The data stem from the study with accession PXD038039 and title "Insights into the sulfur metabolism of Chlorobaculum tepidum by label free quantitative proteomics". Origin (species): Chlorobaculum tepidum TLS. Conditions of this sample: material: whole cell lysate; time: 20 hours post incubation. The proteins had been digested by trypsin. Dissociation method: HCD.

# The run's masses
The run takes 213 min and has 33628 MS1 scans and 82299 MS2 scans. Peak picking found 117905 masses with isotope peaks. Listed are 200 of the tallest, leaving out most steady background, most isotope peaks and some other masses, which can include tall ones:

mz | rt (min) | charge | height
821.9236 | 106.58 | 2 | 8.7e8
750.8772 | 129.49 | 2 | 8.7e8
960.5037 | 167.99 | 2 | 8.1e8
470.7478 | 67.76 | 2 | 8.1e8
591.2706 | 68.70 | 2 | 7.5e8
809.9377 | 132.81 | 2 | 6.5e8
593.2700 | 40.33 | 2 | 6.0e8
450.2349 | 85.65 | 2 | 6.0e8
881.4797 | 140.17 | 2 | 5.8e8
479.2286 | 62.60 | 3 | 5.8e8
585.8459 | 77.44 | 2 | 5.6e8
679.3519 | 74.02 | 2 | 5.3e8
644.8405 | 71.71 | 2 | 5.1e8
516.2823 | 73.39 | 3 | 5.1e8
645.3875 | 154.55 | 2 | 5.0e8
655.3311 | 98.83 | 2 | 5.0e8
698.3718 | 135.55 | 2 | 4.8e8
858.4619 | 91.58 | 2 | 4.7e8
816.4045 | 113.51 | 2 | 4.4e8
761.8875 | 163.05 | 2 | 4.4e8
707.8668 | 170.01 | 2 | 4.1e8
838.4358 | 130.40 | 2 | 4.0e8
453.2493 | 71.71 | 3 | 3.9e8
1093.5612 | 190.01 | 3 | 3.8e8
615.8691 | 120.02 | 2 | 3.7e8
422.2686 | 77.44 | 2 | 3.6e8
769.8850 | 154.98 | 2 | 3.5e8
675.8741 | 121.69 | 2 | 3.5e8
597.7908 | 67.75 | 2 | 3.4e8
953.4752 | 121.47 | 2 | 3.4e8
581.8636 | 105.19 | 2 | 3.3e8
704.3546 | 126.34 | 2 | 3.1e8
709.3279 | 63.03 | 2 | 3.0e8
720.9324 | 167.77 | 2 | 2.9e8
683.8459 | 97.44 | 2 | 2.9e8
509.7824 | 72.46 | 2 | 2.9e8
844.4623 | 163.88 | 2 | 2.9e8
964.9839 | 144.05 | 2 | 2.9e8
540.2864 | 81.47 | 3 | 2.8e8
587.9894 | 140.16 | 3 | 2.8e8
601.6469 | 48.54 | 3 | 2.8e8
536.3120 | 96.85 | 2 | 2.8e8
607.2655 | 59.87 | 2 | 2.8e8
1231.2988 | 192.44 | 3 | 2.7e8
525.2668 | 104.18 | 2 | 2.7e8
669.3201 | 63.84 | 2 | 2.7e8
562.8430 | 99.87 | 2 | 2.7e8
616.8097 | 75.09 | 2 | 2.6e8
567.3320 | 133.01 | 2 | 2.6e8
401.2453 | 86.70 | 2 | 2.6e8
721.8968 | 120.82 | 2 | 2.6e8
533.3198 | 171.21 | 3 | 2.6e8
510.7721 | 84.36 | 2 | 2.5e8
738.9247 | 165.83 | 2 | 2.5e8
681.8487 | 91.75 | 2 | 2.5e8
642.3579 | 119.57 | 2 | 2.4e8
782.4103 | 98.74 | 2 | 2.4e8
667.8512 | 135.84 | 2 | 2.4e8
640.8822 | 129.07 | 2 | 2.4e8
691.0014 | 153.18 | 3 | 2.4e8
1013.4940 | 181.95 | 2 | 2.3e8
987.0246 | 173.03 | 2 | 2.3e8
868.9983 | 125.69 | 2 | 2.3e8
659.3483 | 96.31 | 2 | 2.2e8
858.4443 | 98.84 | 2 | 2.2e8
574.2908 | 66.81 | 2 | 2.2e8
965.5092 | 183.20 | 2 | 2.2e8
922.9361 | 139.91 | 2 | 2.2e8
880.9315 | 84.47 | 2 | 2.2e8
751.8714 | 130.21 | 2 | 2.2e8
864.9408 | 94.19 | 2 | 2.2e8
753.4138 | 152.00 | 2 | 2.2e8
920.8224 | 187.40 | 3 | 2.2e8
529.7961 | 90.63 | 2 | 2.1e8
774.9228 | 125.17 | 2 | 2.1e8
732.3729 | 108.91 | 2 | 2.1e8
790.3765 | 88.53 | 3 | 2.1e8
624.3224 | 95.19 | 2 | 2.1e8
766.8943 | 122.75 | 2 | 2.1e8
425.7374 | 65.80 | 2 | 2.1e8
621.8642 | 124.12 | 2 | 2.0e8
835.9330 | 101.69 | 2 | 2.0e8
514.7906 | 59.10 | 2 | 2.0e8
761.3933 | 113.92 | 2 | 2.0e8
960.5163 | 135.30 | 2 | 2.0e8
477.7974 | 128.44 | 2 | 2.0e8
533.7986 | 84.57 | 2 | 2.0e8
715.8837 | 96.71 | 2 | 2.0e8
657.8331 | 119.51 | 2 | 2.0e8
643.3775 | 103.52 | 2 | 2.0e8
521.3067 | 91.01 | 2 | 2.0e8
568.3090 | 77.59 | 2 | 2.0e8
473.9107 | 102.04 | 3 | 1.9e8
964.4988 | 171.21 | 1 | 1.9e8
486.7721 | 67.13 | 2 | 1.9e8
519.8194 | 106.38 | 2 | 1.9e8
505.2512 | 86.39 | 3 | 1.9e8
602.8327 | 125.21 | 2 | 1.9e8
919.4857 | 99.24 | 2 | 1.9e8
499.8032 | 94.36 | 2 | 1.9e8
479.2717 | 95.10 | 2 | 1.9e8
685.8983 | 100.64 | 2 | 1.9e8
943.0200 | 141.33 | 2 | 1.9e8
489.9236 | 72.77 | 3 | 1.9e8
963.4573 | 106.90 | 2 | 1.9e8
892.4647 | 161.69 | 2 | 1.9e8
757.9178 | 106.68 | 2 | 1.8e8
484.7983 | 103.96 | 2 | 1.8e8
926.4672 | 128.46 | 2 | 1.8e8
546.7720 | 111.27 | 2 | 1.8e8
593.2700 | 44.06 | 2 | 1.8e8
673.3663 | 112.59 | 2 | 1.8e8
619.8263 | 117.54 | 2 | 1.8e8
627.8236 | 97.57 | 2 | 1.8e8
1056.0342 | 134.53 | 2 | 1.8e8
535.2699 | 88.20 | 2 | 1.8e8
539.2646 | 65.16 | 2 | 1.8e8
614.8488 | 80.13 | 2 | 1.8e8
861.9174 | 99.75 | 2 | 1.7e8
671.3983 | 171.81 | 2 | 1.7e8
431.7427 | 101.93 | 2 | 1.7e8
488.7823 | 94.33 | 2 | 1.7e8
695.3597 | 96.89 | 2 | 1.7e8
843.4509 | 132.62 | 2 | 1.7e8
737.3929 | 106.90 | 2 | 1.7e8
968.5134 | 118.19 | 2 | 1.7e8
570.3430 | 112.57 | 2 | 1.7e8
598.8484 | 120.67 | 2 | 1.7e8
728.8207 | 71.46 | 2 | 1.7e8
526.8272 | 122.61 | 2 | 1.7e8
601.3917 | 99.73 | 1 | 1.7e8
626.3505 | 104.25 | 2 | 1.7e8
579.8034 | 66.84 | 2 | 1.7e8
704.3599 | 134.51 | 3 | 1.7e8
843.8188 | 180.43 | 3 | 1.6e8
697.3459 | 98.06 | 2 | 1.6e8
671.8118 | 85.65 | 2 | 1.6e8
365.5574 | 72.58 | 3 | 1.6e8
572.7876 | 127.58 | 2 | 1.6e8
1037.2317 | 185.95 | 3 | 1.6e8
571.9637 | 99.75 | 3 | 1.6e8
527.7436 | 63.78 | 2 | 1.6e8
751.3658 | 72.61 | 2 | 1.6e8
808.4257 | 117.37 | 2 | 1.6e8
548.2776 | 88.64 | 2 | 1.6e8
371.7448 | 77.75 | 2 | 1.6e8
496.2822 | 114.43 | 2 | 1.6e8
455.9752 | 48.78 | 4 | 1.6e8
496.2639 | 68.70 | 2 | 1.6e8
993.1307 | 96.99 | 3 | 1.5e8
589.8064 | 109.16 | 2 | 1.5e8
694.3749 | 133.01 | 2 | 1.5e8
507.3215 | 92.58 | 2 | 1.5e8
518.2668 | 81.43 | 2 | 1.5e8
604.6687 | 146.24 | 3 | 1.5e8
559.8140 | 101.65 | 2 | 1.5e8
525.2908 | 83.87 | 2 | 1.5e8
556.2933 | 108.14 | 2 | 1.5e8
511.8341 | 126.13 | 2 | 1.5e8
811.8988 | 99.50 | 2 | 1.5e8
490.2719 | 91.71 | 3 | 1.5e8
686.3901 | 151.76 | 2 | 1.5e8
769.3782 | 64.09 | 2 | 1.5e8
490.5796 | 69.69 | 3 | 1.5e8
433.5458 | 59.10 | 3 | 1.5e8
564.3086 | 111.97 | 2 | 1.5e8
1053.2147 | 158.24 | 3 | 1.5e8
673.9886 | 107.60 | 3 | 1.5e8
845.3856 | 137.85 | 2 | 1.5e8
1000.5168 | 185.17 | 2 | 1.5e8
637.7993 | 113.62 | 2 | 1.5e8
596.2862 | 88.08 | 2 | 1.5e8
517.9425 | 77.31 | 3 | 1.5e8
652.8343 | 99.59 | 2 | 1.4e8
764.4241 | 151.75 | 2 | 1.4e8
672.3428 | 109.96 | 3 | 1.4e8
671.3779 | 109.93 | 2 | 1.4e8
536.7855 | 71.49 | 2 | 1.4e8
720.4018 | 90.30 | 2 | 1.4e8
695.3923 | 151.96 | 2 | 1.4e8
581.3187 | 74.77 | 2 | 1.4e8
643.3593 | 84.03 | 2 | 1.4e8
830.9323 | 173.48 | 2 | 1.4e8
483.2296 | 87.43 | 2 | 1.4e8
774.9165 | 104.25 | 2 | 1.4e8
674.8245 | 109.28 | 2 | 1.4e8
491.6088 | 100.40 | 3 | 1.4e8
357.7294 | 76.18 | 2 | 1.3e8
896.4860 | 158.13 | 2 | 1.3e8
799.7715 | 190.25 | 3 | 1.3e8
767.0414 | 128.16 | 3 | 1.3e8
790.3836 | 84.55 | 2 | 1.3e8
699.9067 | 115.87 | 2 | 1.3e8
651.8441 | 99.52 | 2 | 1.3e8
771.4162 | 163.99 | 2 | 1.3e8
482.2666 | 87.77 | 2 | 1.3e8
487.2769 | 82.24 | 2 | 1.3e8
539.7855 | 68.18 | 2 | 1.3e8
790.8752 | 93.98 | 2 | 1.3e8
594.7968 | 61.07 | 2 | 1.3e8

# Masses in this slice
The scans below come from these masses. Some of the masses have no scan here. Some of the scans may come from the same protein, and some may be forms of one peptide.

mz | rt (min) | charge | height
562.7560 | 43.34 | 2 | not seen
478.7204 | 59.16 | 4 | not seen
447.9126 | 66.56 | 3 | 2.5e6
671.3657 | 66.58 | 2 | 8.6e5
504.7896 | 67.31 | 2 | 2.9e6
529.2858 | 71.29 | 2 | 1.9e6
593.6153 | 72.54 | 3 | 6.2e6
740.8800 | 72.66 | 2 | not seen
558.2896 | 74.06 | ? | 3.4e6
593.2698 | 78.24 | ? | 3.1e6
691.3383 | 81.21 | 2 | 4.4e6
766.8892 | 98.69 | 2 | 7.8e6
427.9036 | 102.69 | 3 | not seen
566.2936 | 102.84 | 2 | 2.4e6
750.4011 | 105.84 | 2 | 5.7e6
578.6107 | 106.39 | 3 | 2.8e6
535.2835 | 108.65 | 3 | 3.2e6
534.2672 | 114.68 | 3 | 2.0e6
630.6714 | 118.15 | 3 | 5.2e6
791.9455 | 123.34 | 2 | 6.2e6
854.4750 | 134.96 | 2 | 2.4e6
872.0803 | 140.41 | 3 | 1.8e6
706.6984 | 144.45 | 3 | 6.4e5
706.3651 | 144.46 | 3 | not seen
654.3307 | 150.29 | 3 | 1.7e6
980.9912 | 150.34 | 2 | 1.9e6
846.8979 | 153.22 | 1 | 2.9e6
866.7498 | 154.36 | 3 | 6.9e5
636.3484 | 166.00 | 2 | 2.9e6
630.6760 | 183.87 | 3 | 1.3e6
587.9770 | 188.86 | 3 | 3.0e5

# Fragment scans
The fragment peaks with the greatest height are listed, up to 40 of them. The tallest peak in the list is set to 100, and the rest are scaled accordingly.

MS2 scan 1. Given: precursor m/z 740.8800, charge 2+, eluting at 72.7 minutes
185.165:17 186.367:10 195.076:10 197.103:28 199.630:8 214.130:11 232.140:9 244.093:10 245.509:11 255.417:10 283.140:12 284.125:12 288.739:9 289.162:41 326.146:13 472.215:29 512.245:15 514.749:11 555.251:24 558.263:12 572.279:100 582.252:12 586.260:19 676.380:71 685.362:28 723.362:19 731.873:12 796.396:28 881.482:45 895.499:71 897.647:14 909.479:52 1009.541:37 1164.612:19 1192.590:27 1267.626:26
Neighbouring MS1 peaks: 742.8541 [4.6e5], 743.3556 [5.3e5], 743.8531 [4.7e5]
Peaks accounted for: 197.103 b2-NH3, 214.130 b2, 232.140 y2, 244.093 int. EN, 284.125 int. PGE, 289.162 y3, 326.146 b3-NH3, 472.215 b4, 555.251 y6-NH3, 558.263 a5, 572.279 y6, 586.260 b5, 685.362 y7, 731.873 precursor-H2O^2, 796.396 b7, 881.482 a8, 895.499 y9, 909.479 b8, 1009.541 y10, 1192.590 b11, 1267.626 y12
ID: GREENPLLPGEGGR [99%]

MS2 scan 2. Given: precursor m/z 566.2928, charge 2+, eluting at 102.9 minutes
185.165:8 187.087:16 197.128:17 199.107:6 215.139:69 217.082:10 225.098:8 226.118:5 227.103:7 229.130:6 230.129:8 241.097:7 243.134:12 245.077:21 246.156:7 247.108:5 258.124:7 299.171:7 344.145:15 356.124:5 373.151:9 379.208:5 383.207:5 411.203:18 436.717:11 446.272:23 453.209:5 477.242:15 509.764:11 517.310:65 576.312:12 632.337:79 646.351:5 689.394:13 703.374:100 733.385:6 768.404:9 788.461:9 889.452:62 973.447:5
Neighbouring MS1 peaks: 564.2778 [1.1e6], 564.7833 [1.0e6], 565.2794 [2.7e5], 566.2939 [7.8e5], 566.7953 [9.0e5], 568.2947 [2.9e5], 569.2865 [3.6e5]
Peaks accounted for: 215.139 a2, 229.130 y2-NH3, 230.129 int. WA-CO, 243.134 b2, 246.156 y2, 258.124 int. WA, 373.151 int. WAD, 411.203 b3-H2O, 436.717 y8-NH3^2, 446.272 y4, 517.310 y5, 632.337 y6, 703.374 y7, 889.452 y8
ID: ELWADASIAR [99%]

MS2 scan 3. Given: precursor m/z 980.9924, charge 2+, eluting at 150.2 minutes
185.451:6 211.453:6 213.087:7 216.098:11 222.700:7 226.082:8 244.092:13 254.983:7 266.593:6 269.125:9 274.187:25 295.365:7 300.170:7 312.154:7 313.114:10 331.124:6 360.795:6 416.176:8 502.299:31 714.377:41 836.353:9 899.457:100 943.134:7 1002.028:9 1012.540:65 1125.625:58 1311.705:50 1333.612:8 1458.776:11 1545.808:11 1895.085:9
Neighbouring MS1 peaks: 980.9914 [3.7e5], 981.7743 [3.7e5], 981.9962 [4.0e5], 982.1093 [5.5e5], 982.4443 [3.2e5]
Peaks accounted for: 213.087 int. PD, 216.098 int. TN, 226.082 int. NE-H2O, 244.092 int. NE, 269.125 b3-H2O, 274.187 y2, 300.170 int. WL, 312.154 int. PDV, 313.114 int. NES-H2O, 331.124 int. NES, 416.176 b4, 502.299 y4, 714.377 y6, 836.353 b7, 899.457 y8, 1012.540 y9, 1125.625 y10, 1311.705 y11, 1458.776 y12, 1545.808 y13
ID: ATNESFWLIGQPDVEVR [99%]

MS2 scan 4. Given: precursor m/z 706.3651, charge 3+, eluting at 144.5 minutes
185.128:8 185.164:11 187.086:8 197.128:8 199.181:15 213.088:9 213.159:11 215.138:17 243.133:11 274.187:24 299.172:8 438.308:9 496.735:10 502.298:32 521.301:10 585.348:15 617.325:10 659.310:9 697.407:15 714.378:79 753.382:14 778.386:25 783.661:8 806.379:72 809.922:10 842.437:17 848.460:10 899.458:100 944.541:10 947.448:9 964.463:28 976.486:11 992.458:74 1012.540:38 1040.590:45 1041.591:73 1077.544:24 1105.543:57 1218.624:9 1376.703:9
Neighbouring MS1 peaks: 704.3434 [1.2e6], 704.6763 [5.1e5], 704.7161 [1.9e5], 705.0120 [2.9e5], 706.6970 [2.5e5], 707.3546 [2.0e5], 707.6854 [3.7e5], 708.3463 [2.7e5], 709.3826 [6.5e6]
Against scan 3, this peptide measures about 156.10 Da heavier. The peaks in common include scan 3's y2, y4, y6, y8 and y9. Shifted by that mass: scan 3's b7 to 992.458 (b8 here).
Peaks accounted for: 213.088 int. PD, 274.187 y2, 299.172 int. IGQ, 496.735 b8^2, 502.298 y4, 617.325 y5, 659.310 b6, 714.378 y6, 778.386 a7, 806.379 b7, 842.437 y7, 899.458 y8, 964.463 a8, 992.458 b8, 1012.540 y9, 1077.544 a9, 1105.543 b9, 1218.624 b10
ID: RATNESFWLIGQPDVEVR [99%]

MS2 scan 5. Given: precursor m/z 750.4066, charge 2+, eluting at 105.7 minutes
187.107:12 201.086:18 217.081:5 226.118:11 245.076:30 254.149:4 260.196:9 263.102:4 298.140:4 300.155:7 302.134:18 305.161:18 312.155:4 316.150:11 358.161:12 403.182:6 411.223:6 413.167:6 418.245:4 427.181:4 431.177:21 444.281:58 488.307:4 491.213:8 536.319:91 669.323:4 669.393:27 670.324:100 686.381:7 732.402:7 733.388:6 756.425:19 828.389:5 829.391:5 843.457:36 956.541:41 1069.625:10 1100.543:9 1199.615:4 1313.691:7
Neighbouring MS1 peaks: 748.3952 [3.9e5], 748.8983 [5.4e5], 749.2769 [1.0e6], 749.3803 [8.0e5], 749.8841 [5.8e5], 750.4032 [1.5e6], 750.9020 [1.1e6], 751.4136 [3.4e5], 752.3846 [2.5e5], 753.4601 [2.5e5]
Peaks accounted for: 187.107 b2, 260.196 y2, 302.134 b3, 358.161 int. DEI, 403.182 a4, 413.167 b4-H2O, 431.177 b4, 444.281 y4, 669.393 y6, 756.425 y7, 843.457 y8, 956.541 y9, 1069.625 y10, 1313.691 y12
ID: SVDEILSSPQPSLK [90%]

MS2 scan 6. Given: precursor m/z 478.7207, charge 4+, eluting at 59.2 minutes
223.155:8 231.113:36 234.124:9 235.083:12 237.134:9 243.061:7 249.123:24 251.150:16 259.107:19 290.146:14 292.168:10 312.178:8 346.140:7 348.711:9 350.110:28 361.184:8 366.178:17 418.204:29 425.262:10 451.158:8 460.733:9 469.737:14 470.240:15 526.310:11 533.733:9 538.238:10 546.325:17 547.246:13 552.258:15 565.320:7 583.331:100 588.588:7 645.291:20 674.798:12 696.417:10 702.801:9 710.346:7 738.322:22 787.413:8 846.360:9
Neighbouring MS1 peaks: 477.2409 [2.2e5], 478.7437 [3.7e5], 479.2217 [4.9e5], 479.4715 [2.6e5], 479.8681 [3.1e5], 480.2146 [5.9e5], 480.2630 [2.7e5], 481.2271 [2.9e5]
Peaks accounted for: 290.146 y2, 361.184 y3, 418.204 y4, 538.238 y15^3, 547.246 y5, 552.258 y10^2, 645.291 y12^2, 674.798 b12-NH3^2, 702.801 y13^2, 738.322 y14^2, 846.360 y8
ID: WLHADGETRPSDEGADR [99%]

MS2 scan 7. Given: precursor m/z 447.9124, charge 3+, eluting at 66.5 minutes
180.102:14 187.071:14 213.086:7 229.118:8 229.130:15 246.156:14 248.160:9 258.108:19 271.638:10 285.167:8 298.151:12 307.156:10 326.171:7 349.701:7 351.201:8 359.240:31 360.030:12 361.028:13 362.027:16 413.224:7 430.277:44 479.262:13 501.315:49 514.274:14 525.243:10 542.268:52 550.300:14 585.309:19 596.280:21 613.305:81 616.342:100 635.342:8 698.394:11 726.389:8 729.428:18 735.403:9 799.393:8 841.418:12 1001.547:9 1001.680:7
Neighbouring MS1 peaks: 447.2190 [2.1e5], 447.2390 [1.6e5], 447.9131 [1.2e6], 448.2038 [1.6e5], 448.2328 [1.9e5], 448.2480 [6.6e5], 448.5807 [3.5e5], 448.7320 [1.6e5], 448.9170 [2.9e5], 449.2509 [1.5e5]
Peaks accounted for: 187.071 int. DA, 229.118 int. ID, 229.130 y2-NH3, 246.156 y2, 258.108 int. QE, 271.638 b4^2, 285.167 b2, 298.151 b5-H2O^2, 307.156 b5^2, 359.240 y3, 413.224 b3, 430.277 y4, 501.315 y5, 514.274 a4, 525.243 b4-NH3, 542.268 b4, 585.309 a5, 596.280 b5-NH3, 613.305 b5, 616.342 y6, 698.394 a6, 726.389 b6, 729.428 y7, 841.418 b7
ID: QRQEAIDAAIAR [99%]

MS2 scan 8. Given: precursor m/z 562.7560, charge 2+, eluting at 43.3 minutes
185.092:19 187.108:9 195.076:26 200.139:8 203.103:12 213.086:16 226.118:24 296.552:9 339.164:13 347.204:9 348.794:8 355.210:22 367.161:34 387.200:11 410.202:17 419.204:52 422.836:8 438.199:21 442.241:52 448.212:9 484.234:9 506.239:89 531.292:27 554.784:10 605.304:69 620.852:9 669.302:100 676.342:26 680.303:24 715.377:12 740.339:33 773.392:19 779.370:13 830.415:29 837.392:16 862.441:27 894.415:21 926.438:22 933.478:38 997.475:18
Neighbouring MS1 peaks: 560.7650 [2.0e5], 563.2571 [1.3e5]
Peaks accounted for: 185.092 int. SP, 203.103 a2, 213.086 b2-H2O, 226.118 int. GPA, 355.210 y3-CH4SO, 367.161 b4-H2O, 419.204 y3, 438.199 b5-H2O, 442.241 y4-CH4SO, 506.239 y4, 605.304 y5-CH4SO, 669.302 y5, 676.342 y6-CH4SO, 740.339 y6, 773.392 y7-CH4SO, 830.415 y8-CH4SO, 837.392 y7, 894.415 y8
ID: ETGPAYSPM(+15.99)R [99%]

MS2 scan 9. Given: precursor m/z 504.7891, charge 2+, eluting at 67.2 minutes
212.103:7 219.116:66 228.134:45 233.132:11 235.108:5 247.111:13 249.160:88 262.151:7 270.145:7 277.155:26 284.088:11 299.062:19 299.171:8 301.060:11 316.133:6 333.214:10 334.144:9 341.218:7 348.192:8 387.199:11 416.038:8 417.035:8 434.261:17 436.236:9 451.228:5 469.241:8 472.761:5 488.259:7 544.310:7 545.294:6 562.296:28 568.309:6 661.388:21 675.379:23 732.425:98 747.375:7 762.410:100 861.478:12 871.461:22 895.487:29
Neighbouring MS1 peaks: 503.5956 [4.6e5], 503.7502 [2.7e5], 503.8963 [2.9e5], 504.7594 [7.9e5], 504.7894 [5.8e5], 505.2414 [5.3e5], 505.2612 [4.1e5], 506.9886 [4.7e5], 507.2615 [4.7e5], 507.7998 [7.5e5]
Peaks accounted for: 249.160 a2, 277.155 b2, 299.171 int. AVQ, 333.214 y3, 348.192 b3, 434.261 y4, 544.310 y5-H2O, 545.294 y5-NH3, 661.388 y6, 732.425 y7, 895.487 y8
ID: LYAVQTSVK [99%]
Apparently also in the isolation window: M(+15.99)VSISNVSR, 2+, precursor 504.76. Ions: 247.111 b2, 262.151 y2, 334.144 b3, 562.296 y5, 675.379 y6, 747.375 b7, 762.410 y7, 861.478 y8

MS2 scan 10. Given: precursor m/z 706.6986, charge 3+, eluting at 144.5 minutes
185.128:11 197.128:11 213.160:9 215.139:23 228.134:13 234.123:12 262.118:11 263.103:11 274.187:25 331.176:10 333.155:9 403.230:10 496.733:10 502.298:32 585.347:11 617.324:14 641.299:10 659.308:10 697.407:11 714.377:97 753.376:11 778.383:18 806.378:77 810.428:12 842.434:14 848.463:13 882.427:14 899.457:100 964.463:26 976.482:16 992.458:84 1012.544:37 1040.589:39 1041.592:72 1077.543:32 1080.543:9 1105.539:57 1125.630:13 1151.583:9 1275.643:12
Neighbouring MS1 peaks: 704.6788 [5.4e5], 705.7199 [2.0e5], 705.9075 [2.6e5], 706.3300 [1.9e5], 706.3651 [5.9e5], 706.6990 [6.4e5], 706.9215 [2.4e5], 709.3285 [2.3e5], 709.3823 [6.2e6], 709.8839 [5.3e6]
Peaks accounted for: 274.187 y2, 403.230 y3, 496.733 b8^2, 502.298 y4, 617.324 y5, 641.299 b6-H2O, 659.308 b6, 714.377 y6, 778.383 a7, 806.378 b7, 842.434 y7, 882.427 y8-NH3, 899.457 y8, 964.463 a8, 992.458 b8, 1012.544 y9, 1077.543 a9, 1105.539 b9, 1125.630 y10, 1275.643 b11
ID: RATNESFWLIGQPDVEVR via the M+1 peak [99%]

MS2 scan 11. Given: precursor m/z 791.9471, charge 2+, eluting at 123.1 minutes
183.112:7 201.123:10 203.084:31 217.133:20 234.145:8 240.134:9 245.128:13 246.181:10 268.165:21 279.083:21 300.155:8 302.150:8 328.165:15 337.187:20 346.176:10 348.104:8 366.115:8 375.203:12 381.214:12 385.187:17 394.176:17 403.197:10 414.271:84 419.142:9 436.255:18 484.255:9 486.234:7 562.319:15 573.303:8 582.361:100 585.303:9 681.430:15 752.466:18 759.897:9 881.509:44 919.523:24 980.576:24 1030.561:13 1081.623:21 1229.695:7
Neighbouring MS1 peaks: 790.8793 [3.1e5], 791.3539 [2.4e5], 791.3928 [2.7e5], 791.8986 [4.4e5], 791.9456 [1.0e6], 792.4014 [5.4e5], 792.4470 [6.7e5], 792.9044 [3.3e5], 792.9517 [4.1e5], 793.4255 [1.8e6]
Peaks accounted for: 183.112 b2-H2O, 201.123 b2, 217.133 int. PF-CO, 240.134 b3-H2O, 245.128 int. PF, 246.181 y2, 268.165 int. AVP, 300.155 int. VEA, 302.150 int. GPF, 328.165 int. PFT-H2O, 337.187 b4-H2O, 346.176 int. PFT, 403.197 int. TGPF, 414.271 y4, 436.255 int. PAPAV, 484.255 b5-H2O, 582.361 y6, 585.303 b6-H2O, 681.430 y7, 752.466 y8, 881.509 y9, 980.576 y10, 1081.623 y11
ID: VTGPFTVEAVPAPAVK [99%]

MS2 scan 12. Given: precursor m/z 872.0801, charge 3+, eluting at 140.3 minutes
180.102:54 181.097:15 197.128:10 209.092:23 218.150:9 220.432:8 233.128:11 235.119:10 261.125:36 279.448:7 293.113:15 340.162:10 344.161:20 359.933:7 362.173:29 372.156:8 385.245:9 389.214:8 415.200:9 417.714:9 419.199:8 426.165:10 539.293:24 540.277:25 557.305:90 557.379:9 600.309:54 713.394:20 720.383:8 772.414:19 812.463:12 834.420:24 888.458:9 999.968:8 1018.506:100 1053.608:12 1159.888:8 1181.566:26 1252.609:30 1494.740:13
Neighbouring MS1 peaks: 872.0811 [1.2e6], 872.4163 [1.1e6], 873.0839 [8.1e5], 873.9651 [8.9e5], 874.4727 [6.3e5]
Peaks accounted for: 197.128 b2-CH4SO, 233.128 a2, 235.119 int. PH, 261.125 b2, 293.113 int. YE, 344.161 b3-H2O, 362.173 b3, 415.200 b4-H2O, 417.714 y8^2, 426.165 int. FDY, 600.309 y6, 834.420 y8, 1018.506 y10, 1181.566 y11, 1252.609 y12, 1494.740 y14
ID: LM(+15.99)TAVFDYYELAYPSPHPSPSGR [90%]

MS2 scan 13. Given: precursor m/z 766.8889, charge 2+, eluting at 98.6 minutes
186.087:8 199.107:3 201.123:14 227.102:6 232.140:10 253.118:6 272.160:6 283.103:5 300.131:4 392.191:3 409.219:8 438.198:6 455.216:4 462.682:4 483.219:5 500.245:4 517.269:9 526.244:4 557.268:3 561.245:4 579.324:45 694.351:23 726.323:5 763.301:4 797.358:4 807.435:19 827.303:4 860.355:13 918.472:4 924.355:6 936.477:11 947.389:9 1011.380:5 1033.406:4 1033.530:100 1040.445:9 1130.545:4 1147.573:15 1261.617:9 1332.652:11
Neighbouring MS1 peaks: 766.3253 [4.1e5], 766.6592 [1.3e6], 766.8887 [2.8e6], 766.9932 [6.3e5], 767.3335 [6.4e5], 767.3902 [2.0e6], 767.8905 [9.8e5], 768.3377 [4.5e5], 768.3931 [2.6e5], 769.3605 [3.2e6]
Peaks accounted for: 186.087 int. AN, 199.107 int. PE-CO, 201.123 b2, 227.102 int. PE, 272.160 b3, 300.131 int. ANN, 392.191 y3-NH3, 409.219 y3, 455.216 int. PEID, 483.219 b5-NH3, 500.245 b5, 517.269 y9^2, 579.324 y5, 694.351 y6, 807.435 y7, 918.472 y8-H2O, 936.477 y8, 1033.530 y9, 1130.545 y10-NH3, 1147.573 y10, 1261.617 y11, 1332.652 y12
ID: SIANNPEIDGIYAR [99%]
Apparently also in the isolation window: MAVSHAEAGADFVSPSDMM(+15.99)DGR, 3+, precursor 766.33. Ions: 232.140 y2, 526.244 b5, 726.323 b7, 797.358 b8, 827.303 y7, 924.355 y8, 1011.380 y9, 1040.445 b11

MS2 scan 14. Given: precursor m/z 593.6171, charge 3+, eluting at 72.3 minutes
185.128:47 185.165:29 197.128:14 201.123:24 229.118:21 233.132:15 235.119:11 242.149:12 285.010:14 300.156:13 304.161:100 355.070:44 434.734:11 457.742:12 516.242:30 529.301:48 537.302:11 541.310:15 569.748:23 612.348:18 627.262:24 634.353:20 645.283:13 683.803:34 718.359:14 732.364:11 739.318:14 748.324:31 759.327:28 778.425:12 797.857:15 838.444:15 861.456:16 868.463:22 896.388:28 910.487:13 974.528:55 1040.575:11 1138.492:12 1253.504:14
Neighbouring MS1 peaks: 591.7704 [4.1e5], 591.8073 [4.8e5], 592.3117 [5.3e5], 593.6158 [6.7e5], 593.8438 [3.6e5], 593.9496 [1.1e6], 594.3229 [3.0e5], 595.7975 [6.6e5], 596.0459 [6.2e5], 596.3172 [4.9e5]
Peaks accounted for: 185.128 b2, 201.123 int. VE-CO, 229.118 int. VE, 300.156 int. AVE, 304.161 y2, 516.242 y4, 569.748 y10^2, 627.262 y11^2, 645.283 y5, 683.803 y12^2, 739.318 y13-H2O^2, 748.324 y13^2, 759.327 y6, 797.857 y14^2, 896.388 y7, 1138.492 y10, 1253.504 y11
ID: LAVELDGGQHNEPDER [99%]

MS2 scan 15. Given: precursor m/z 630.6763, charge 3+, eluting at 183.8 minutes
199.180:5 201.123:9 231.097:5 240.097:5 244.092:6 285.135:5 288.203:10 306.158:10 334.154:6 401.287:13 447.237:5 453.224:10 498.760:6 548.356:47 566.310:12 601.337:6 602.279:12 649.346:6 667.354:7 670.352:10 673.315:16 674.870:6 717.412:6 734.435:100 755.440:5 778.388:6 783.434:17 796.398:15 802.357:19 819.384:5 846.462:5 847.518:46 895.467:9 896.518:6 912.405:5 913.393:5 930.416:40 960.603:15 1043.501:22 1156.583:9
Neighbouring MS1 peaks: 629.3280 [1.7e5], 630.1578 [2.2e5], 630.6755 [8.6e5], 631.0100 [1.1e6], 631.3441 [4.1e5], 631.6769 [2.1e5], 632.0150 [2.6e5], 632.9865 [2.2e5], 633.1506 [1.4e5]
Peaks accounted for: 288.203 y2, 306.158 int. WF-CO, 334.154 int. WF, 401.287 y3, 447.237 int. LWF, 548.356 y4, 602.279 b5, 673.315 b6, 717.412 y5-NH3, 734.435 y5, 802.357 b7, 847.518 y6, 912.405 b8-H2O, 913.393 b8-NH3, 930.416 b8, 960.603 y7, 1043.501 b9, 1156.583 b10
ID: KEQTDAEQLLWFLLR [99%]

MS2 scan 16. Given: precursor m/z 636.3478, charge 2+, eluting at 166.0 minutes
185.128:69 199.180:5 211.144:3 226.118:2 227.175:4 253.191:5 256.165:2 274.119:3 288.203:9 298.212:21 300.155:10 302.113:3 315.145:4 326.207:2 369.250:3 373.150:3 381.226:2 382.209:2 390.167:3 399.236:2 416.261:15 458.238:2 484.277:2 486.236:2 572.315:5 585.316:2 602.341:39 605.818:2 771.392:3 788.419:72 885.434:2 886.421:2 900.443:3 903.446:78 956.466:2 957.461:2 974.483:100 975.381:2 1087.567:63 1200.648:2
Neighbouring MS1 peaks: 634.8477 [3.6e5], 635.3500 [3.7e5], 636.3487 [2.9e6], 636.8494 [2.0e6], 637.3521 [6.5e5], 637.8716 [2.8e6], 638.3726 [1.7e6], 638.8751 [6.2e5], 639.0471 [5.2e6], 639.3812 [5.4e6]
Peaks accounted for: 185.128 b2, 199.180 int. LL-CO, 227.175 int. LL, 274.119 int. DW-CO, 288.203 y2, 298.212 b3, 300.155 int. LAD, 302.113 int. DW, 315.145 int. WQ, 369.250 b4, 373.150 int. ADW, 399.236 y3-NH3, 416.261 y3, 484.277 b5, 486.236 int. LADW, 585.316 y4-NH3, 602.341 y4, 771.392 y5-NH3, 788.419 y5, 885.434 y6-H2O, 886.421 y6-NH3, 903.446 y6, 956.466 y7-H2O, 957.461 y7-NH3, 974.483 y7, 1087.567 y8, 1200.648 y9
ID: ALLADWWQLR [99%]

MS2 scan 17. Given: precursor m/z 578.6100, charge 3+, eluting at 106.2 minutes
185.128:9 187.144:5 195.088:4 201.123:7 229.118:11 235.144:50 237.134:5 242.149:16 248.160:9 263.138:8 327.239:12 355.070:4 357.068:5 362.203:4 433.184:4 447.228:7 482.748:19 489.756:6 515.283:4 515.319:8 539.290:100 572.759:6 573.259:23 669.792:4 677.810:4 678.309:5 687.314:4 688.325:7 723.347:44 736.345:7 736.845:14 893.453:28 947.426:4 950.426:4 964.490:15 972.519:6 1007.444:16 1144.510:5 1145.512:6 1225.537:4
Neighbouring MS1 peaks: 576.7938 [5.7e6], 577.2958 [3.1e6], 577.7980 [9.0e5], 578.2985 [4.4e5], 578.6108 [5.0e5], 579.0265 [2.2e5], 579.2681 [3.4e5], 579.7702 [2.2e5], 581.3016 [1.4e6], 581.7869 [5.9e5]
Peaks accounted for: 235.144 a2, 248.160 y2, 263.138 b2, 362.203 b3, 572.759 y9^2, 677.810 b11-H2O^2, 678.309 y11-NH3^2, 688.325 y5, 736.345 y12^2, 950.426 y7, 1007.444 y8, 1144.510 y9, 1145.512 y9 iso1
ID: YVVEVHGFDYYNTK [99%]

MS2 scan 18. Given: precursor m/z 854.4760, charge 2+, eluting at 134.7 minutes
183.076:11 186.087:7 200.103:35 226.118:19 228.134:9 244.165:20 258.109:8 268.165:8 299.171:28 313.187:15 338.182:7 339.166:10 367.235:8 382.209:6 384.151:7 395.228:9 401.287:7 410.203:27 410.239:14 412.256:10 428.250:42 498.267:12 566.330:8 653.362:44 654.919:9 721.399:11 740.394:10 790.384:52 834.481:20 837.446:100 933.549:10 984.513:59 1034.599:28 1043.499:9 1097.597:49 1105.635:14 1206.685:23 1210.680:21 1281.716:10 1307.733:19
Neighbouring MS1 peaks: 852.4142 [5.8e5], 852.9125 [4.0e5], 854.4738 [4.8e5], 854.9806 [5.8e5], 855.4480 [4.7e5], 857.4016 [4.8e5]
Peaks accounted for: 183.076 b2-NH3, 186.087 int. NA, 200.103 b2, 226.118 int. PQ, 228.134 int. LN, 244.165 y2, 299.171 int. LNA, 313.187 b3, 410.203 b4-NH3, 410.239 y4-H2O, 412.256 int. LNAL, 428.250 y4, 498.267 b5, 653.362 y6, 740.394 y7, 837.446 y8, 984.513 y9, 1097.597 y10, 1210.680 y11, 1281.716 y12
ID: AQLNALLFPSPQPSPK [99%]

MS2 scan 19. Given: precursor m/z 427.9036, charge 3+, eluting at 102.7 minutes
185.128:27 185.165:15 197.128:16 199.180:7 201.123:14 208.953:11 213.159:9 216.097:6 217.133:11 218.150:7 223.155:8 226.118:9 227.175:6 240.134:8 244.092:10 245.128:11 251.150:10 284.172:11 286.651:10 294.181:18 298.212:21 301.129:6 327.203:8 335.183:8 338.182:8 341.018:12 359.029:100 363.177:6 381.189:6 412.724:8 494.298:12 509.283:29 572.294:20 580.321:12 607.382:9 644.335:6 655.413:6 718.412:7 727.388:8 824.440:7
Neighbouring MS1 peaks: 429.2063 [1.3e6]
Peaks accounted for: 240.134 b3-H2O, 284.172 y2, 338.182 y3-NH3, 412.724 y8^2, 509.283 y5, 580.321 y6, 727.388 y7, 824.440 y8
ID: GTVSLPFAPGAHK [90%]

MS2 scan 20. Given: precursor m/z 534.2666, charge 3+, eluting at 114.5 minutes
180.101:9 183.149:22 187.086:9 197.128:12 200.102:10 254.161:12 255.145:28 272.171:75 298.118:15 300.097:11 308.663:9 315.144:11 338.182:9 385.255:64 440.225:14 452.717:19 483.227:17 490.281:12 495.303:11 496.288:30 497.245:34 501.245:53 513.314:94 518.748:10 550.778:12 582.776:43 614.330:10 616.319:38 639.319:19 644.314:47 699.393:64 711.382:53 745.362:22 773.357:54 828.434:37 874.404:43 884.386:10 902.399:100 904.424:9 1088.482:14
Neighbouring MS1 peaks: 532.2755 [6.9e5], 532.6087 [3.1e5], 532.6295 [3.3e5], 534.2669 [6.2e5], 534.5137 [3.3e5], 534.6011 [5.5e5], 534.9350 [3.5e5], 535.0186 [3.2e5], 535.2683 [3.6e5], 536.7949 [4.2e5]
Peaks accounted for: 254.161 b2, 255.145 y2-NH3, 272.171 y2, 315.144 int. WQ, 385.255 y3, 440.225 b4, 495.303 y4-H2O, 496.288 y4-NH3, 497.245 b5, 513.314 y4, 616.319 a6, 644.314 b6, 699.393 y5, 745.362 a7, 773.357 b7, 828.434 y6, 874.404 a8, 884.386 b8-H2O, 902.399 b8, 1088.482 b9
ID: RPGEGFEEWQIPR [99%]

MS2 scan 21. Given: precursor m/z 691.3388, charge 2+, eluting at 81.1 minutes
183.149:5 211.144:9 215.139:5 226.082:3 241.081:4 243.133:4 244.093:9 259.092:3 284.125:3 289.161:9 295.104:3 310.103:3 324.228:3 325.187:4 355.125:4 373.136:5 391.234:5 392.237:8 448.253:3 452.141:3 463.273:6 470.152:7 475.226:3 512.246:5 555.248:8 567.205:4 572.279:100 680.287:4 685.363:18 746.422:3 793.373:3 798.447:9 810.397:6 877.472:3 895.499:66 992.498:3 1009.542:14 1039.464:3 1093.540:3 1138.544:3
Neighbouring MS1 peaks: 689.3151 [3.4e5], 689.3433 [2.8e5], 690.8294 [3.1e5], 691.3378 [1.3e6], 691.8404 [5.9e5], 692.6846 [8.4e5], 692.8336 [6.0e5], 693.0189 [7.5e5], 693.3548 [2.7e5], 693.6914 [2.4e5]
Peaks accounted for: 183.149 int. PL-CO, 211.144 int. PL, 226.082 b3-H2O, 241.081 int. EE-H2O, 244.093 b3, 259.092 int. EE, 284.125 int. PGE, 289.161 y3, 324.228 int. PLL, 325.187 int. NPL, 355.125 b4-H2O, 373.136 b4, 448.253 y9^2, 470.152 b5-NH3, 475.226 y5, 555.248 y6-NH3, 567.205 b6-NH3, 572.279 y6, 680.287 b7-NH3, 685.363 y7, 793.373 b8-NH3, 798.447 y8, 810.397 b8, 895.499 y9, 1009.542 y10
ID: GGEENPLLPGEGGR [99%]

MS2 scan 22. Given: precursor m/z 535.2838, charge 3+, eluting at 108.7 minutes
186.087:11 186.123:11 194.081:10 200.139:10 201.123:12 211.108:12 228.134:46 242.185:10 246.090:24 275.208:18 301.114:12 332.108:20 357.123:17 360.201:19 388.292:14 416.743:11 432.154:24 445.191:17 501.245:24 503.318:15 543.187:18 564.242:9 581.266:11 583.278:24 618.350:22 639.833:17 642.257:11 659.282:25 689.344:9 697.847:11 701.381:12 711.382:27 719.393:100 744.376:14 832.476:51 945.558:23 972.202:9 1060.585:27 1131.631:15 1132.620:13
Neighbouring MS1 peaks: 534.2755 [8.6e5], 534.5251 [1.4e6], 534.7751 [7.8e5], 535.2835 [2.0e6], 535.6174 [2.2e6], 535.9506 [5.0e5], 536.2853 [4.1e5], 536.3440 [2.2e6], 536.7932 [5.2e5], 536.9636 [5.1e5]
Peaks accounted for: 186.087 int. NA, 200.139 a2, 211.108 b2-NH3, 228.134 b2, 242.185 int. LK, 246.090 int. MN, 275.208 y2, 301.114 int. NAD, 332.108 int. TDD, 360.201 y6^2, 388.292 y3, 416.743 y7^2, 432.154 int. MNAD, 445.191 int. LTDD, 503.318 y4, 618.350 y5, 642.257 b6-NH3, 659.282 b6, 701.381 y6-H2O, 719.393 y6, 744.376 y13-NH3^2, 832.476 y7, 945.558 y8, 1060.585 y9, 1131.631 y10
ID: VQMNADLLTDDLKK [99%]

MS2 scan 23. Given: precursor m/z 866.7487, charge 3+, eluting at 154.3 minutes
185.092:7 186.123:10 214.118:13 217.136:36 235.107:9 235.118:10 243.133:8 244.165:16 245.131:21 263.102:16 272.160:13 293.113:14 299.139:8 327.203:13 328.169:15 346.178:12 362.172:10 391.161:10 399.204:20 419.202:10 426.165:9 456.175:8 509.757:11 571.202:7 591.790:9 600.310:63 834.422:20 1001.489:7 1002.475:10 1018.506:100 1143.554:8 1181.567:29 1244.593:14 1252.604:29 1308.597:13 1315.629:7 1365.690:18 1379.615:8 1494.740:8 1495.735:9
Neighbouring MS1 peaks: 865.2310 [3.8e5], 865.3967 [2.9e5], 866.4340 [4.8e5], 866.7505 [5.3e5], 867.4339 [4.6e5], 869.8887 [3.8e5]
Relative to scan 12, this peptide measures about 15.99 Da lighter. The peaks in common include scan 12's y6, y8, y10, y11, y12 and y14. Shifted by that mass: scan 12's b2 to 245.131, b3 to 346.178.
Peaks accounted for: 185.092 int. PS, 217.136 a2, 235.107 int. AY, 235.118 int. PH, 243.133 int. EL, 245.131 b2, 263.102 int. FD, 272.160 int. TAV, 293.113 int. YE, 328.169 b3-H2O, 346.178 b3, 362.172 int. VFD, 399.204 b4-H2O, 419.202 int. PSPH, 426.165 int. FDY, 456.175 int. YYE, 509.757 y10^2, 571.202 int. DYYE, 600.310 y6, 834.422 y8, 1018.506 y10, 1181.567 y11, 1252.604 y12, 1365.690 y13, 1494.740 y14, 1495.735 y14 iso1
ID: LMTAVFDYYELAYPSPHPSPSGR [90%]

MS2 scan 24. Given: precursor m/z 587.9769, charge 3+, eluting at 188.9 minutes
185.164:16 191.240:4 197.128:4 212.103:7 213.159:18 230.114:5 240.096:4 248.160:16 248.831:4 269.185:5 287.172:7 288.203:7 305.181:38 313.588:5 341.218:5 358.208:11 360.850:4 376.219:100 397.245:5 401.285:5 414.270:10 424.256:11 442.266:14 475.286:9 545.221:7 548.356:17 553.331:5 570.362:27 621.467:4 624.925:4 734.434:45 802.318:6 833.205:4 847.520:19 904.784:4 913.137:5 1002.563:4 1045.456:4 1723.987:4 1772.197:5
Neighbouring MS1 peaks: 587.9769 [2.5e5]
Relative to scan 15, the neutral mass is about 128.10 Da lighter. Shared peaks include that scan's y2, y3, y4, y5 and y6. Moved by the same mass: that scan's b6 to 545.221 (b5 here), b8 to 802.318 (b7 here).
Peaks accounted for: 230.114 a2, 240.096 b2-H2O, 288.203 y2, 401.285 y3, 424.256 y6^2, 545.221 b5, 548.356 y4, 734.434 y5, 802.318 b7, 847.520 y6
ID: EQTDAEQLLWFLLR [99%]

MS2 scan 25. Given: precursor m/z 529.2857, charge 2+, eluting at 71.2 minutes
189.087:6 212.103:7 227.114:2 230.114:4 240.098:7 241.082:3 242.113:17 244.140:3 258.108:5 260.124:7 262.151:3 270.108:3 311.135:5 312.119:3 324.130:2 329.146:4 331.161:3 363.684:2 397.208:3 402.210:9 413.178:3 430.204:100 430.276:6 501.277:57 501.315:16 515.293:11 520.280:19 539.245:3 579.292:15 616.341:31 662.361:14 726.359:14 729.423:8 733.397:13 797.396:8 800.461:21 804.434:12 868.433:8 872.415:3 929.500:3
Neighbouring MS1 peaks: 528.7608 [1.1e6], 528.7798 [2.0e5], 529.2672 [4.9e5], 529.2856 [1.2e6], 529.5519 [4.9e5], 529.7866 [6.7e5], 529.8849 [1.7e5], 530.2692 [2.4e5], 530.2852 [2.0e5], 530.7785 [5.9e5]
Against scan 7, the neutral mass is about 284.16 Da lighter. Recurring here: scan 7's y4, y5, y6 and y7. Shifted by that mass: scan 7's b4 to 258.108 (b2 here), b5 to 329.146 (b3 here).
Peaks accounted for: 230.114 a2, 240.098 b2-H2O, 241.082 b2-NH3, 258.108 b2, 311.135 b3-H2O, 312.119 b3-NH3, 329.146 b3, 430.276 y4, 501.315 y5, 520.280 precursor-H2O^2, 539.245 b5-H2O, 616.341 y6, 729.423 y7, 800.461 y8, 929.500 y9
ID: QEAIDAAIAR [99%]
Apparently also in the isolation window: STAAFGM(+15.99)LSR, 2+, precursor 528.76. Ions: 189.087 b2, 260.124 b3, 262.151 y2, 331.161 b4, 579.292 y5, 726.359 y6, 797.396 y7, 868.433 y8

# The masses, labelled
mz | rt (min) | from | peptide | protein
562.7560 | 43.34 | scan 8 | ETGPAYSPM(+15.99)R | site-specific DNA-methyltransferase (adenine-specific) (Q8KBQ5)
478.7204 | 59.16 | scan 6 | WLHADGETRPSDEGADR | site-specific DNA-methyltransferase (adenine-specific) (Q8KBQ5)
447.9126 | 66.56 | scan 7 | QRQEAIDAAIAR | site-specific DNA-methyltransferase (adenine-specific) (Q8KBQ5)
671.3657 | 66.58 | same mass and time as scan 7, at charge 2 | QRQEAIDAAIAR | site-specific DNA-methyltransferase (adenine-specific) (Q8KBQ5)
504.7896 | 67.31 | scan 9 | LYAVQTSVK | site-specific DNA-methyltransferase (adenine-specific) (Q8KBQ5)
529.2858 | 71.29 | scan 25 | QEAIDAAIAR | site-specific DNA-methyltransferase (adenine-specific) (Q8KBQ5)
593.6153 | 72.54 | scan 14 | LAVELDGGQHNEPDER | site-specific DNA-methyltransferase (adenine-specific) (Q8KBQ5)
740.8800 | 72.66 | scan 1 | GREENPLLPGEGGR | site-specific DNA-methyltransferase (adenine-specific) (Q8KBQ5)
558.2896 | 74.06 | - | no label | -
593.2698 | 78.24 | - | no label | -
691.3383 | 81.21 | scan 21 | GGEENPLLPGEGGR | site-specific DNA-methyltransferase (adenine-specific) (Q8KBQ5)
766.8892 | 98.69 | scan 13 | SIANNPEIDGIYAR | site-specific DNA-methyltransferase (adenine-specific) (Q8KBQ5)
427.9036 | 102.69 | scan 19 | GTVSLPFAPGAHK | site-specific DNA-methyltransferase (adenine-specific) (Q8KBQ5)
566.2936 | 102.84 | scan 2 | ELWADASIAR | site-specific DNA-methyltransferase (adenine-specific) (Q8KBQ5)
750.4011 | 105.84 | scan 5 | SVDEILSSPQPSLK | site-specific DNA-methyltransferase (adenine-specific) (Q8KBQ5)
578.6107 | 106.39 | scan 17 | YVVEVHGFDYYNTK | site-specific DNA-methyltransferase (adenine-specific) (Q8KBQ5)
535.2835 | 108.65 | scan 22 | VQMNADLLTDDLKK | site-specific DNA-methyltransferase (adenine-specific) (Q8KBQ5)
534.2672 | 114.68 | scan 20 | RPGEGFEEWQIPR | site-specific DNA-methyltransferase (adenine-specific) (Q8KBQ5)
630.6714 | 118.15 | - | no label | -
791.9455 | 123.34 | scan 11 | VTGPFTVEAVPAPAVK | site-specific DNA-methyltransferase (adenine-specific) (Q8KBQ5)
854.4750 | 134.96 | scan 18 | AQLNALLFPSPQPSPK | site-specific DNA-methyltransferase (adenine-specific) (Q8KBQ5)
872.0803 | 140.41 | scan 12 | LM(+15.99)TAVFDYYELAYPSPHPSPSGR | site-specific DNA-methyltransferase (adenine-specific) (Q8KBQ5)
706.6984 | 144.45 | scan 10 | RATNESFWLIGQPDVEVR via the M+1 peak | site-specific DNA-methyltransferase (adenine-specific) (Q8KBQ5)
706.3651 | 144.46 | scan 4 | RATNESFWLIGQPDVEVR | site-specific DNA-methyltransferase (adenine-specific) (Q8KBQ5)
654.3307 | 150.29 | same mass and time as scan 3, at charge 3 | ATNESFWLIGQPDVEVR | site-specific DNA-methyltransferase (adenine-specific) (Q8KBQ5)
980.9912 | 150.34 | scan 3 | ATNESFWLIGQPDVEVR | site-specific DNA-methyltransferase (adenine-specific) (Q8KBQ5)
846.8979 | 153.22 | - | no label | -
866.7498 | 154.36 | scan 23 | LMTAVFDYYELAYPSPHPSPSGR | site-specific DNA-methyltransferase (adenine-specific) (Q8KBQ5)
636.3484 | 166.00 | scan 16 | ALLADWWQLR | site-specific DNA-methyltransferase (adenine-specific) (Q8KBQ5)
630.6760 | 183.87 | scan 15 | KEQTDAEQLLWFLLR | site-specific DNA-methyltransferase (adenine-specific) (Q8KBQ5)
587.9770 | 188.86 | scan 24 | EQTDAEQLLWFLLR | site-specific DNA-methyltransferase (adenine-specific) (Q8KBQ5)

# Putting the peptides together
- Scans 1, 2, 3, 4, 5, 6, 7, 8, 9, 10, 11, 12, 13, 14, 15, 16, 17, 18, 19, 20, 21, 22, 23, 24 and 25: 23 peptides of site-specific DNA-methyltransferase (adenine-specific) (CT1729, Q8KBQ5). These scans cover residues 401-409, 463-485, 524-537, 547-562, 575-601, 613-622, 624-635, 655-684, 687-700, 722-736, 765-780, 833-842, 882-898, 901-910, 974-987, 989-1006, 1013-1026 and 1089-1101 of its 1122 residues.